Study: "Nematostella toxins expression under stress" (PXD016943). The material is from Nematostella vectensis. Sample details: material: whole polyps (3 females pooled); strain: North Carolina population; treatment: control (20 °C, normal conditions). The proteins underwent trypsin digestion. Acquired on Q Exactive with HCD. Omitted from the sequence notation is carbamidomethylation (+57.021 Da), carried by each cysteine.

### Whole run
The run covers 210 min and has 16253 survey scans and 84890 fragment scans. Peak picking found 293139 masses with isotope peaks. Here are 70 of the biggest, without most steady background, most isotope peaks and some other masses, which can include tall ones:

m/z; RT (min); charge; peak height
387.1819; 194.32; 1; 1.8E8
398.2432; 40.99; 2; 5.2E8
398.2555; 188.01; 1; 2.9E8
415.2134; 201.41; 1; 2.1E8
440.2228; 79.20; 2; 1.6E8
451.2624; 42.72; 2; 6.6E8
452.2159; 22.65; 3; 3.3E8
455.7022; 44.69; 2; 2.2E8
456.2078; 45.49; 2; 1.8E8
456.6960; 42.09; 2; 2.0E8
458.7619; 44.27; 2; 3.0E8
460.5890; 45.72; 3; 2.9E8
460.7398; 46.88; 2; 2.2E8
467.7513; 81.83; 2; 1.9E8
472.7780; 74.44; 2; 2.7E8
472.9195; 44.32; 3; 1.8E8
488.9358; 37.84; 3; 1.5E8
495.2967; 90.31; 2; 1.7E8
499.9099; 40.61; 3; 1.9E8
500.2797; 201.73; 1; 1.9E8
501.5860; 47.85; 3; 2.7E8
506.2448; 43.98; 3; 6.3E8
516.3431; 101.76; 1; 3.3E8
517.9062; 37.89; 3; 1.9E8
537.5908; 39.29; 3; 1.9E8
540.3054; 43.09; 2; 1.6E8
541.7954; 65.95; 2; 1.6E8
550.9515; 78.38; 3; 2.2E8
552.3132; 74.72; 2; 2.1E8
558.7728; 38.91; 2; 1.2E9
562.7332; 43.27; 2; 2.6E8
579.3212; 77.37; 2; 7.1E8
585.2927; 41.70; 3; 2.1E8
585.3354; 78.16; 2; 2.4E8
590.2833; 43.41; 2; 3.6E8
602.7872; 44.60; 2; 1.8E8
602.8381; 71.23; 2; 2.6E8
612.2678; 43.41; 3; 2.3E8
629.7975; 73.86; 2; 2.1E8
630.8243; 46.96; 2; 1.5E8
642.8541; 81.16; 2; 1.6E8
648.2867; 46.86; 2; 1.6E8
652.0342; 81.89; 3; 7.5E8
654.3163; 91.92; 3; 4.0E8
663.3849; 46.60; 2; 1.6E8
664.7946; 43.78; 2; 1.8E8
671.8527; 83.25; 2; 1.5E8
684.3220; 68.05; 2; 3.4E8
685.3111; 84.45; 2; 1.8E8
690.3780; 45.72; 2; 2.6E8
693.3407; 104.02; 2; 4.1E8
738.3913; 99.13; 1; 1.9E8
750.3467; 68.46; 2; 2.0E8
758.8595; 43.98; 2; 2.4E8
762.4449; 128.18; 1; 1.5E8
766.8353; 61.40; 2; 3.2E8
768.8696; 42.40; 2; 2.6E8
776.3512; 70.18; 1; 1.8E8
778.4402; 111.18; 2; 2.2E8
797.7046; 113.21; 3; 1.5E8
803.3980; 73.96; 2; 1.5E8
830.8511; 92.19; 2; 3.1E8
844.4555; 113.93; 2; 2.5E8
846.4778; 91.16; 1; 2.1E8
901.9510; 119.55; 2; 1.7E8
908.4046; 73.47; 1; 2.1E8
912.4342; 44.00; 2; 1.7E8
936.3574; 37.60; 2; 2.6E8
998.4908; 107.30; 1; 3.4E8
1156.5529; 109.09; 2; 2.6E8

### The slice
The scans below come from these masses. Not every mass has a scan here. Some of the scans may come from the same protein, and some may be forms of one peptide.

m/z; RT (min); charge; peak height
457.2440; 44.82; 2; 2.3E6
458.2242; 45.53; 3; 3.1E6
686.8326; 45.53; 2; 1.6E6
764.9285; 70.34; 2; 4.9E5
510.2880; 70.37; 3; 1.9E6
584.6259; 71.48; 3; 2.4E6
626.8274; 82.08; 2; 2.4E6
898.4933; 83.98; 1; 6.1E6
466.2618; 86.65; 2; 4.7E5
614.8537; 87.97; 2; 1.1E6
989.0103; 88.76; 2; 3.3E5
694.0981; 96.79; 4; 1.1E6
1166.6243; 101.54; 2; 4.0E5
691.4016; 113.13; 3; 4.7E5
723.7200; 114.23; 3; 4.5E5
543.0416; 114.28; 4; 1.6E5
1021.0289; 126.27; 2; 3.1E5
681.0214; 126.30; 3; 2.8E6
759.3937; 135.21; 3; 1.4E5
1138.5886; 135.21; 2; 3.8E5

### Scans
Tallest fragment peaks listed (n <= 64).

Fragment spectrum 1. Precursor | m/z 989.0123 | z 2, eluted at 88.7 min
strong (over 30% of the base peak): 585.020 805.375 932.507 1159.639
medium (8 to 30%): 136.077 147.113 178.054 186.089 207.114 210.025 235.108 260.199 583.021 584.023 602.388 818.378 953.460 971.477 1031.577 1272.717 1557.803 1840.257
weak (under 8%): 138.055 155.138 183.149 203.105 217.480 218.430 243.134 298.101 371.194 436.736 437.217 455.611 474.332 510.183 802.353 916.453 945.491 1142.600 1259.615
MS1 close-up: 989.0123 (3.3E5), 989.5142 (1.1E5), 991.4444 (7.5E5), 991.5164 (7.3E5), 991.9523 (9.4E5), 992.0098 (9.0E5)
Fragment matches:
mz,ion
147.113,y1 +K
260.199,y2 +L
474.332,y4 +TI
602.388,y6 +GA
932.507,y9 +TND
1031.577,y10 +V
1159.639,y11 +Q
1272.717,y12 +I
945.491,y18 2+
235.108,b2 +SF
818.378,b8
1142.600,y11-NH3
207.114,a2
186.089,internal GQ
Proposed peptide: SFGQNGNIQVTNDGATILK
Assignment confidence: 99%
From: T-complex protein 1 subunit beta (NEMVEDRAFT_v1g191440, A7SMT1)

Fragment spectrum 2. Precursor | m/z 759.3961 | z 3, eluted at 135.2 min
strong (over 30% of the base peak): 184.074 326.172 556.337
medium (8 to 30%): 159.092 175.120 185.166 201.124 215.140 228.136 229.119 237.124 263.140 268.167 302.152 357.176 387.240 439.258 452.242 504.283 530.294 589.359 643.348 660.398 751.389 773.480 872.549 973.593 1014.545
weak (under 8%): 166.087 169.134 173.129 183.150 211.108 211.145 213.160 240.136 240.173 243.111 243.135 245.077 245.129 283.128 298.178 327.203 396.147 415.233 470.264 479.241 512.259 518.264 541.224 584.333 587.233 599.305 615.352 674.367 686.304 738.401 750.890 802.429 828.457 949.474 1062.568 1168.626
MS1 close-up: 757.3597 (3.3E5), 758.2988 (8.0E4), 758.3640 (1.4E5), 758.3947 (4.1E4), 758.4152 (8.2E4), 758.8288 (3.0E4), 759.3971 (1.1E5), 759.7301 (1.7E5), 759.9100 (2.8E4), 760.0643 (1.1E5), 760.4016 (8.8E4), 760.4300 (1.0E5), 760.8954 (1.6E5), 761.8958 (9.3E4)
Fragment matches:
mz,ion
589.359,y5
660.398,y6 +A
773.480,y7 +L
387.240,y7 2+
872.549,y8 +V
973.593,y9 +T
228.136,b2 +VQ
587.233,b5 +DDE
686.304,b6 +V
211.108,b2-NH3
Proposed peptide: VQDDEVGDGTTSVTVLASELLK
Assignment confidence: 90%
From: a variant or close relative of T-complex protein 1 subunit beta (NEMVEDRAFT_v1g191440, A7SMT1)

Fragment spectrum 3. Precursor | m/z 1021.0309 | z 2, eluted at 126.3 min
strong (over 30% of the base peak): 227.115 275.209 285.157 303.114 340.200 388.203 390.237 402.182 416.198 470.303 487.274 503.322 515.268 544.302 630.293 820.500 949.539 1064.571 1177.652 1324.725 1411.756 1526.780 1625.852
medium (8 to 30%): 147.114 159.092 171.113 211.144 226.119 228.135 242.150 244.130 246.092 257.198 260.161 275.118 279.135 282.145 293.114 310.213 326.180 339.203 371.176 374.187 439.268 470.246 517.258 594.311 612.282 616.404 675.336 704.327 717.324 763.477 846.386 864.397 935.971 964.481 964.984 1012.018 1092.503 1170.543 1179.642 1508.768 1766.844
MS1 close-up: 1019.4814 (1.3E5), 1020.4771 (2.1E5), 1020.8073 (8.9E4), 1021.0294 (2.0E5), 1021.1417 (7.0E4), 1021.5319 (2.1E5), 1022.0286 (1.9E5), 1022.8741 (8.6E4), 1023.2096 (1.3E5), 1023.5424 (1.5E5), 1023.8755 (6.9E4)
Fragment matches:
mz,ion
147.114,y1 +K
275.209,y2 +K
390.237,y3 +D
503.322,y4 +L
616.404,y5 +L
763.477,y6 +F
820.500,y7 +G
949.539,y8 +E
1064.571,y9 +D
1177.652,y10 +L
1324.725,y11 +F
1411.756,y12 +S
1526.780,y13 +D
1625.852,y14 +V
935.971,y17 2+ +GGM
964.481,y18 2+ +G
171.113,b2 +LG
228.135,b3 +G
285.157,b4 +G
416.198,b5 +M
515.268,b6 +V
630.293,b7 +D
717.324,b8 +S
864.397,b9 +F
1092.503,b11 +LD
1766.844,b17
257.198,y2-H2O
1508.768,y13-H2O
612.282,b7-H2O
846.386,b9-H2O
388.203,a5
487.274,a6
1012.018,precursor-H2O 2+
244.130,internal DK
246.092,internal GGM
303.114,internal GGGM
470.303,internal LLDK
964.984,y18 2+ isotope
Proposed peptide: LGGGMVDSFLDEGFLLDKK
Assignment confidence: 99%
From: T-complex protein 1 subunit beta (NEMVEDRAFT_v1g191440, A7SMT1)

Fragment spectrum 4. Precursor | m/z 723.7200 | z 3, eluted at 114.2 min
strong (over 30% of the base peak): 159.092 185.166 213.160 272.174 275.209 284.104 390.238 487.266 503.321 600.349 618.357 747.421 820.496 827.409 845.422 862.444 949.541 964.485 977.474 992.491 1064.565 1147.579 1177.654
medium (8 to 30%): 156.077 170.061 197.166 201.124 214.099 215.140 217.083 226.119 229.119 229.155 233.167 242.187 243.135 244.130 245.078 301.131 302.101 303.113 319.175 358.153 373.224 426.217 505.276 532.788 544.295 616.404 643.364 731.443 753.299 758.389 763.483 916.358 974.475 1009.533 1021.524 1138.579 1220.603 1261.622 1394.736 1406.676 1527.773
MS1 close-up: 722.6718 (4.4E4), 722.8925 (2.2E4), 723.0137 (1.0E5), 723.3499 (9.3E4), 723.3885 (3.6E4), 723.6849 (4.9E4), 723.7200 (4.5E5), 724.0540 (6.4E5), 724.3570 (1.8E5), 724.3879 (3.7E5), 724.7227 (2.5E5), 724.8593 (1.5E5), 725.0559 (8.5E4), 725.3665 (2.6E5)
Compared with scan 3, the neutral mass is about 128.09 Da heavier. The peaks in common include that scan's y4, y5, y6, y7, y8, y9, y10 and y18 2+. Moved by the same mass: scan 3's b5 to 544.295 (b6 here), b6 to 643.364 (b7 here), b7 to 758.389 (b8 here), b8 to 845.422 (b9 here), b9 to 992.491 (b10 here).
Fragment matches:
mz,ion
275.209,y2 +KK
390.238,y3 +D
503.321,y4 +L
616.404,y5 +L
763.483,y6 +F
820.496,y7 +G
949.541,y8 +E
1064.565,y9 +D
532.788,y9 2+
1177.654,y10 +L
964.485,y18 2+
242.187,b2 +KL
544.295,b6
643.364,b7 +V
758.389,b8 +D
845.422,b9 +S
992.491,b10 +F
1220.603,b12 +LD
1406.676,b14 +EG
1394.736,y12-NH3
827.409,b9-H2O
974.475,b10-H2O
201.124,internal LD-CO
217.083,internal DE-CO
229.119,internal LD
244.130,internal DK
245.078,internal DE
302.101,internal DEG
303.113,internal GGGM
Proposed peptide: KLGGGMVDSFLDEGFLLDKK
Assignment confidence: 99%
From: T-complex protein 1 subunit beta (NEMVEDRAFT_v1g191440, A7SMT1)

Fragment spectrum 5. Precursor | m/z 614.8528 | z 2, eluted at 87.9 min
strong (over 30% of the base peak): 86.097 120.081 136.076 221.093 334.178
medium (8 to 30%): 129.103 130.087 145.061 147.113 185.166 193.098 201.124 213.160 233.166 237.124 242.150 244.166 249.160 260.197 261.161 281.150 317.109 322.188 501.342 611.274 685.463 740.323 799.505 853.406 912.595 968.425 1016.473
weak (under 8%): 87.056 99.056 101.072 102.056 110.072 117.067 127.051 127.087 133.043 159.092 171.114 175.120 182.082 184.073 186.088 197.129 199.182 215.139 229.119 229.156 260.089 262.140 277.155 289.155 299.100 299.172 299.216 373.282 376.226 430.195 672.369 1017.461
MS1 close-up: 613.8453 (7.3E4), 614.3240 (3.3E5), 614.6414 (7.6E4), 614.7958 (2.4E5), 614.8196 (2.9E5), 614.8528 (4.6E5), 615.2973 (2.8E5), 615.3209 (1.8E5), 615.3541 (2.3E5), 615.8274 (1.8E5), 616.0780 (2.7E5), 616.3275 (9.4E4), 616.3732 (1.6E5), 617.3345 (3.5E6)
Fragment matches:
mz,ion
147.113,y1 +K
260.197,y2 +I
373.282,y3 +I
501.342,y4 +Q
685.463,y6 +AI
799.505,y7 +N
912.595,y8 +L
145.061,b2 +GS
317.109,b4 +GD
430.195,b5 +L
129.103,y1-H2O
130.087,y1-NH3
127.051,b2-H2O
184.073,b3-H2O
299.100,b4-H2O
117.067,a2
260.089,internal SGD
299.172,internal LNA
86.097,imm L/I
87.056,imm N
101.072,imm Q
Proposed peptide: GSGDLNAIQIIK
Assignment confidence: 99%
From: T-complex protein 1 subunit beta (NEMVEDRAFT_v1g191440, A7SMT1)

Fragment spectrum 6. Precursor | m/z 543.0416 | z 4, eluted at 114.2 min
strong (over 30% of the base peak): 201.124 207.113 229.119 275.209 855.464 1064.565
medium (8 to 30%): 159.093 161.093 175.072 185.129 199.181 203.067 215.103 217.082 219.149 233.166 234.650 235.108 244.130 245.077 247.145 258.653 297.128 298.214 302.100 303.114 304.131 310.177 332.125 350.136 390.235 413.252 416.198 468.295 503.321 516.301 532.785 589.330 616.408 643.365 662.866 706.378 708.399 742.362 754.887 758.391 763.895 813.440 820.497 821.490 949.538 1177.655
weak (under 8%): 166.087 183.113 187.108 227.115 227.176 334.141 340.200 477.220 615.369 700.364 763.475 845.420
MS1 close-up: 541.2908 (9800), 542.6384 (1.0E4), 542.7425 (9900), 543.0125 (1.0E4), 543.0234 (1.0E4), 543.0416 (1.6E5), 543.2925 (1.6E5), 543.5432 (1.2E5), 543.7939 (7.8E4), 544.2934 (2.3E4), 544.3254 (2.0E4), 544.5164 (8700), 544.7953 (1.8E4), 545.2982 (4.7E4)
Same neutral mass as scan 4, at another charge and at about the same time. Shared peaks include scan 4's y4, y5, y6, y7, y8, y9, y9 2+ and y10.
Fragment matches:
mz,ion
275.209,y2 +KK
390.235,y3 +D
503.321,y4 +L
616.408,y5 +L
763.475,y6 +F
820.497,y7 +G
949.538,y8 +E
1064.565,y9 +D
532.785,y9 2+
1177.655,y10 +L
589.330,y10 2+
662.866,y11 2+ +F
706.378,y12 2+ +S
763.895,y13 2+ +D
813.440,y14 2+ +V
413.252,b5
643.365,b7 +MV
758.391,b8 +D
845.420,b9 +S
187.108,y3-NH3 2+
754.887,y13-H2O 2+
615.369,a7
302.100,internal DEG
303.114,internal GGGM
332.125,internal DSF-H2O
334.141,internal EGF
350.136,internal DSF
Proposed peptide: KLGGGMVDSFLDEGFLLDKK
Assignment confidence: 99%
From: T-complex protein 1 subunit beta (NEMVEDRAFT_v1g191440, A7SMT1)

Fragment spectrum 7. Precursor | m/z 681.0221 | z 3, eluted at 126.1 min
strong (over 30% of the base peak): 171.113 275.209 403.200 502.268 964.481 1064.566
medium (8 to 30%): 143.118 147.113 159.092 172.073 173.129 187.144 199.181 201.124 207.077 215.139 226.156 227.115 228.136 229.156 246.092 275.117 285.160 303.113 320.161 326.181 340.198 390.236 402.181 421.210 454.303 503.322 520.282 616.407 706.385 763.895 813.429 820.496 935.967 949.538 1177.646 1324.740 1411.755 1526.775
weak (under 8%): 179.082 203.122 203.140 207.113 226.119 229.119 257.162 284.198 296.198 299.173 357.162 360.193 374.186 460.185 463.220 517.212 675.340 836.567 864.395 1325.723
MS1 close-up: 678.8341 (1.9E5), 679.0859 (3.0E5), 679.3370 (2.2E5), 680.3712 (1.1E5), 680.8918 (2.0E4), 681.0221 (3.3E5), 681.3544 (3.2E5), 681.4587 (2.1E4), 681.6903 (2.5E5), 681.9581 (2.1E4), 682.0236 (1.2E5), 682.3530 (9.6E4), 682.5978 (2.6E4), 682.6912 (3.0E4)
The same neutral mass as scan 3, at another charge and at about the same time. The peaks in common include that scan's y7, y8, y9, y10, y12, y13, y17 2+ and y18 2+.
Fragment matches:
mz,ion
147.113,y1 +K
275.209,y2 +K
390.236,y3 +D
503.322,y4 +L
616.407,y5 +L
820.496,y7 +GF
949.538,y8 +E
1064.566,y9 +D
1177.646,y10 +L
1411.755,y12 +SF
706.385,y12 2+
1526.775,y13 +D
763.895,y13 2+
813.429,y14 2+ +V
935.967,y17 2+ +GGM
964.481,y18 2+ +G
171.113,b2 +LG
228.136,b3 +G
285.160,b4 +G
864.395,b9
143.118,a2
257.162,a4
675.340,precursor-NH3 3+
172.073,internal GGG
201.124,internal LD-CO
229.119,internal LD
246.092,internal GGM
303.113,internal GGGM
463.220,internal DSFL
Proposed peptide: LGGGMVDSFLDEGFLLDKK
Assignment confidence: 99%
From: T-complex protein 1 subunit beta (NEMVEDRAFT_v1g191440, A7SMT1)

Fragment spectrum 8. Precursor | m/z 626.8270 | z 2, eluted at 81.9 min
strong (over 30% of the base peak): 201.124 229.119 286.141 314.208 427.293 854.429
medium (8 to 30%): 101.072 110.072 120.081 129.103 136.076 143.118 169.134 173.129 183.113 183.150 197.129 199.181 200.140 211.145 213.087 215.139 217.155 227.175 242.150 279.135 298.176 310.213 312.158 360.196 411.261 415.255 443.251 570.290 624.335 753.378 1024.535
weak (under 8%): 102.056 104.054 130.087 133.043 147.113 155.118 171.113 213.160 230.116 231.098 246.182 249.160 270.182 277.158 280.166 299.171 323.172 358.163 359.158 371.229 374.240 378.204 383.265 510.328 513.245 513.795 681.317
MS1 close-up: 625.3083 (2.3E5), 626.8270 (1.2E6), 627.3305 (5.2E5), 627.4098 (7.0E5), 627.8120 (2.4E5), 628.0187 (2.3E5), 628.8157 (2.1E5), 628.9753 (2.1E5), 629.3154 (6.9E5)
Fragment matches:
mz,ion
147.113,y1 +K
246.182,y2 +V
374.240,y3 +Q
624.335,y5 +SY
753.378,y6 +E
854.429,y7 +T
1024.535,y9 +GI
229.119,b2 +DL
286.141,b3 +G
129.103,y1-H2O
130.087,y1-NH3
201.124,a2
101.072,imm Q
102.056,imm E
136.076,imm Y
Proposed peptide: DLGITESYQVK
Assignment confidence: 99%
From: T-complex protein 1 subunit beta (NEMVEDRAFT_v1g191440, A7SMT1)

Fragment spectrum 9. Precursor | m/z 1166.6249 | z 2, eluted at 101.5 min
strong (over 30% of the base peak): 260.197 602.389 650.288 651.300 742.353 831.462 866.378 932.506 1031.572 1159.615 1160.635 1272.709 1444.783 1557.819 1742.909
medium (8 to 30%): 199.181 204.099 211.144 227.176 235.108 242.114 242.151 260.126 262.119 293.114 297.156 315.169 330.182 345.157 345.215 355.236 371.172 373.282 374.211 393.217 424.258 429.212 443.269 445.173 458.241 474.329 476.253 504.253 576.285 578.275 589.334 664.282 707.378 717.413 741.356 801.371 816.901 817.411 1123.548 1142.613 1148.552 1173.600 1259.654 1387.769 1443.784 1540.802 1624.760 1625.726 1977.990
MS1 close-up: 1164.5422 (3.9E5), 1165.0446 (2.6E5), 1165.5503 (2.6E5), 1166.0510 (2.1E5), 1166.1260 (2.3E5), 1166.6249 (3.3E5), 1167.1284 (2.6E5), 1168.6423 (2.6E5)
Fragment matches:
mz,ion
260.197,y2 +LK
373.282,y3 +I
474.329,y4 +T
602.389,y6 +GA
717.413,y7 +D
831.462,y8 +N
932.506,y9 +T
1031.572,y10 +V
1272.709,y12 +IQ
1443.784,y14 +GN
1557.819,y15 +N
1742.909,y17 +GQ
227.176,b2 +IL
355.236,b3 +Q
589.334,b5 +SF
1142.613,y11-NH3
1540.802,y15-NH3
424.258,b4-H2O
199.181,a2
235.108,internal SF
242.151,internal LQ
297.156,internal VTN-H2O
315.169,internal VTN
476.253,internal LQSF
1444.783,y14 isotope
Proposed peptide: ILQSFGQNGNIQVTNDGATILK with an M+1 precursor
Assignment confidence: 85%

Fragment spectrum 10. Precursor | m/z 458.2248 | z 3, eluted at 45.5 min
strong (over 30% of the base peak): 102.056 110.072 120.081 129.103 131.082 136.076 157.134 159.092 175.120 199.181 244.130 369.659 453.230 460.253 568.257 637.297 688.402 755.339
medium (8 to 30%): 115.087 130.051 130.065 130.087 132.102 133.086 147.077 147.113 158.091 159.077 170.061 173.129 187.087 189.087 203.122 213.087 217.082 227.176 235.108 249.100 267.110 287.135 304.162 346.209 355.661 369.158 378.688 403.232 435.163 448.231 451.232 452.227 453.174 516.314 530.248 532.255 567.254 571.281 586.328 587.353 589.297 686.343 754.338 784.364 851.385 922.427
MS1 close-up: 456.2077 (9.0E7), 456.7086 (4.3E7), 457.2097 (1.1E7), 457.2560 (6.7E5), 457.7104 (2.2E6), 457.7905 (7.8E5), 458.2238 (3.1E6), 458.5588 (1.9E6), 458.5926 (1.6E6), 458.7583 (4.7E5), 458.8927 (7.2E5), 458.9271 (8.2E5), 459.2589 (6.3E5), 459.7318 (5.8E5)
Fragment matches:
mz,ion
175.120,y1 +R
304.162,y2 +E
403.232,y3 +V
460.253,y4 +G
589.297,y5 +E
851.385,y7 +DF
922.427,y8 +A
530.248,y9 2+ +H
451.232,b4
637.297,b6 +AD
784.364,b7 +F
158.091,y1-NH3
287.135,y2-NH3
571.281,y5-H2O
157.134,a2
453.174,internal EHAD
102.056,imm E
110.072,imm H
120.081,imm F
Proposed peptide: AIEHADFEGVER
Assignment confidence: 99%
From: T-complex protein 1 subunit beta (NEMVEDRAFT_v1g191440, A7SMT1)

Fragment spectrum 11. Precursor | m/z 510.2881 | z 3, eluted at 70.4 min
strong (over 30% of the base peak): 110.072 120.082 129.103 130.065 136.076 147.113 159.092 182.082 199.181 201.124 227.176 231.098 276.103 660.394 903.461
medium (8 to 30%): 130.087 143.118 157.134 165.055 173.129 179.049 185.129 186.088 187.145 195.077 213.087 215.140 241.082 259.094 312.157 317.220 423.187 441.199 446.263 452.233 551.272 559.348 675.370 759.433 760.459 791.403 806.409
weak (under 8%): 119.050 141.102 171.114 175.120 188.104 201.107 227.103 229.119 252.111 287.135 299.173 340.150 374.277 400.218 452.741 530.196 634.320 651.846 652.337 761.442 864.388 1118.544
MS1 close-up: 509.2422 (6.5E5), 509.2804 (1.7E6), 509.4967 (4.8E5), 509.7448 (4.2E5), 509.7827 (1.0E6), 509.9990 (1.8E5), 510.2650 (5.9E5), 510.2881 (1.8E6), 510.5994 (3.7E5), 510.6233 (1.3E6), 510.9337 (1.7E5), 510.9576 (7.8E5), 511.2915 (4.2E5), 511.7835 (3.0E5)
Fragment matches:
mz,ion
147.113,y1 +K
374.277,y3 +KV
675.370,y6 +DAD
806.409,y7 +M
903.461,y8 +P
452.233,y8 2+
1118.544,y10 +NT
651.846,y12 2+ +IA
227.176,b2 +IL
129.103,y1-H2O
130.087,y1-NH3
551.272,y10-NH3 2+
199.181,a2
287.135,internal ANT
299.173,internal IAN
400.218,internal IANT
530.196,internal PMDAD
Proposed peptide: ILIANTPMDADKVK
Assignment confidence: 99%
From: a variant or close relative of T-complex protein 1 subunit beta (NEMVEDRAFT_v1g191440, A7SMT1)

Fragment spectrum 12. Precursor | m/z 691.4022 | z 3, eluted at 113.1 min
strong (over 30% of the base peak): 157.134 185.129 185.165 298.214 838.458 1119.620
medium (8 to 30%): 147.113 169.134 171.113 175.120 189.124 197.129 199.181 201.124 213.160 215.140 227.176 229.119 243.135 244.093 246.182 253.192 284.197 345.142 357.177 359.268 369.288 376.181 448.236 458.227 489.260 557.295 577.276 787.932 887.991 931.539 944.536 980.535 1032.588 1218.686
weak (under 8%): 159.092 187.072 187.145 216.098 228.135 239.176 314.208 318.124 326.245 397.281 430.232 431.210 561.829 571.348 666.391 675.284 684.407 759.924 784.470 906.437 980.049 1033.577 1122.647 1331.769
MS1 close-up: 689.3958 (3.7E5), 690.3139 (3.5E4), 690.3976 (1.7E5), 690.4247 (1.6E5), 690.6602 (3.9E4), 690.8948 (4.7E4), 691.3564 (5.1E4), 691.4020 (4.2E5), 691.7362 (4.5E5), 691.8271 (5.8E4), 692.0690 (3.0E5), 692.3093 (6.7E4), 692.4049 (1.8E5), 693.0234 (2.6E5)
Fragment matches:
mz,ion
147.113,y1 +K
246.182,y2 +V
359.268,y3 +L
571.348,y5 +PD
784.470,y7 +GR
931.539,y8 +F
1032.588,y9 +T
1119.620,y10 +S
1218.686,y11 +V
1331.769,y12 +I
666.391,y12 2+
787.932,y15 2+ +GGE
838.458,y16 2+ +T
887.991,y17 2+ +V
944.536,y18 2+ +L
980.049,y19 2+ +A
185.129,b2 +LA
298.214,b3 +L
397.281,b4 +V
157.134,a2
369.288,a4
185.165,internal LV-CO
187.072,internal GE
201.124,internal VT
213.160,internal LV
215.140,internal EI-CO
216.098,internal TGG
229.119,internal DL
243.135,internal EI
244.093,internal GGE
284.197,internal ALV
314.208,internal LVT
345.142,internal TGGE
357.177,internal GGEI
Proposed peptide: LALVTGGEIVSTFGRPDLVK
Assignment confidence: 99%
From: T-complex protein 1 subunit beta (NEMVEDRAFT_v1g191440, A7SMT1)

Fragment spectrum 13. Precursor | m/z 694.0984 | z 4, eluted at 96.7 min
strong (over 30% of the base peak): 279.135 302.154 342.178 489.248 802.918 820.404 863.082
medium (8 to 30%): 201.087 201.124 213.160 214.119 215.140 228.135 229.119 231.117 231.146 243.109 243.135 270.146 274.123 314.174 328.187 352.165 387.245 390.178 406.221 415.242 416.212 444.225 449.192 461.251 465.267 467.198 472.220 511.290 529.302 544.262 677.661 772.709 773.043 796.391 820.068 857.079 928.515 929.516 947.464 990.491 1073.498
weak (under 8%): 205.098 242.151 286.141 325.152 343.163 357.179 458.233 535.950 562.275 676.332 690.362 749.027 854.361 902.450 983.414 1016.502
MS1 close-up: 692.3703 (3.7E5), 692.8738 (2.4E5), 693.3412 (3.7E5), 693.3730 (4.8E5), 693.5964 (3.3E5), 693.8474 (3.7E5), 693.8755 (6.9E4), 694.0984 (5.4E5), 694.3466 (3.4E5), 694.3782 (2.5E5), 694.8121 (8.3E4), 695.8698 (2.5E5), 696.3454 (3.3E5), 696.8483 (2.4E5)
Fragment matches:
mz,ion
947.464,y8
802.918,y13 2+
677.661,y17 3+
1073.498,y18 2+ +D
749.027,y19 3+ +V
772.709,y20 3+ +A
796.391,y21 3+ +A
820.068,y22 3+ +A
863.082,y23 3+ +E
314.174,b3 +ALE
773.043,y20 3+ isotope
820.404,y22 3+ isotope
Proposed peptide: ALEAAAVDHSSDPEKFRDDLMNIAR with an M+2 precursor
Assignment confidence: 85%
From: a variant or close relative of T-complex protein 1 subunit beta (NEMVEDRAFT_v1g191440, A7SMT1)

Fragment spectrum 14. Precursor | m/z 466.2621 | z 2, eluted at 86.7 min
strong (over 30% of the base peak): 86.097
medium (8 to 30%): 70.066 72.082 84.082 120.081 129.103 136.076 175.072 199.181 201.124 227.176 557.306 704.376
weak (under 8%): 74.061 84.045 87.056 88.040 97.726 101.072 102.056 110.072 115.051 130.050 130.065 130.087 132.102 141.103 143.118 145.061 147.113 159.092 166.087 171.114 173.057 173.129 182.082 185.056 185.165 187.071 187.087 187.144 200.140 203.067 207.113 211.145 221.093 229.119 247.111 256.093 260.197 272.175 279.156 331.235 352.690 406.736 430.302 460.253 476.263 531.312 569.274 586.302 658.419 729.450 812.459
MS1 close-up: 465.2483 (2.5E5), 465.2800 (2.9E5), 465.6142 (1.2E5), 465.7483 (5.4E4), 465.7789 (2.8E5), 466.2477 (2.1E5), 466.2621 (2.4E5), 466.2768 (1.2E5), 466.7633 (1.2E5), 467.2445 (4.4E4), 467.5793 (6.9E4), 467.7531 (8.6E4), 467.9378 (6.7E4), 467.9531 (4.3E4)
Fragment matches:
mz,ion
132.102,y1 +L
260.197,y2 +K
331.235,y3 +A
430.302,y4 +V
658.419,y6 +DL
729.450,y7 +A
203.067,b2 +DS
185.056,b2-H2O
256.093,b3-H2O
88.040,a1
175.072,a2
72.082,imm V
84.082,imm K-NH3
86.097,imm L/I
Proposed peptide: DSADLVAKL
Assignment confidence: 90%
From: T-complex protein 1 subunit beta (NEMVEDRAFT_v1g191440, A7SMT1)

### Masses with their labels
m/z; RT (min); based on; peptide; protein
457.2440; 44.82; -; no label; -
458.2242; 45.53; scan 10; AIEHADFEGVER; T-complex protein 1 subunit beta (A7SMT1)
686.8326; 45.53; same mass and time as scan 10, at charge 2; AIEHADFEGVER; T-complex protein 1 subunit beta (A7SMT1)
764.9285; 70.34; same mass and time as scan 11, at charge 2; ILIANTPMDADKVK; a variant or close relative of T-complex protein 1 subunit beta (A7SMT1)
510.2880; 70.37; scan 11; ILIANTPMDADKVK; a variant or close relative of T-complex protein 1 subunit beta (A7SMT1)
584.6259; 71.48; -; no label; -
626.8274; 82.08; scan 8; DLGITESYQVK; T-complex protein 1 subunit beta (A7SMT1)
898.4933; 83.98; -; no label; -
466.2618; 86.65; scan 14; DSADLVAKL; T-complex protein 1 subunit beta (A7SMT1)
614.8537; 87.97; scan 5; GSGDLNAIQIIK; T-complex protein 1 subunit beta (A7SMT1)
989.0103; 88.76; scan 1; SFGQNGNIQVTNDGATILK; T-complex protein 1 subunit beta (A7SMT1)
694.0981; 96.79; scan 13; ALEAAAVDHSSDPEKFRDDLMNIAR with an M+2 precursor; a variant or close relative of T-complex protein 1 subunit beta (A7SMT1)
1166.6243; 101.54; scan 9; ILQSFGQNGNIQVTNDGATILK with an M+1 precursor; -
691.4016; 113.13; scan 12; LALVTGGEIVSTFGRPDLVK; T-complex protein 1 subunit beta (A7SMT1)
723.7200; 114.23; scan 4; KLGGGMVDSFLDEGFLLDKK; T-complex protein 1 subunit beta (A7SMT1)
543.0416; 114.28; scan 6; KLGGGMVDSFLDEGFLLDKK; T-complex protein 1 subunit beta (A7SMT1)
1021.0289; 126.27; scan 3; LGGGMVDSFLDEGFLLDKK; T-complex protein 1 subunit beta (A7SMT1)
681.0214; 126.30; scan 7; LGGGMVDSFLDEGFLLDKK; T-complex protein 1 subunit beta (A7SMT1)
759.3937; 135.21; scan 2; VQDDEVGDGTTSVTVLASELLK; a variant or close relative of T-complex protein 1 subunit beta (A7SMT1)
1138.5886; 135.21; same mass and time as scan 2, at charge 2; VQDDEVGDGTTSVTVLASELLK; a variant or close relative of T-complex protein 1 subunit beta (A7SMT1)

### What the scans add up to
- Scans 1, 2, 3, 4, 5, 6, 7, 8, 10, 11, 12, 13 and 14: 11 peptides of T-complex protein 1 subunit beta (NEMVEDRAFT_v1g191440, A7SMT1) or of its close relatives.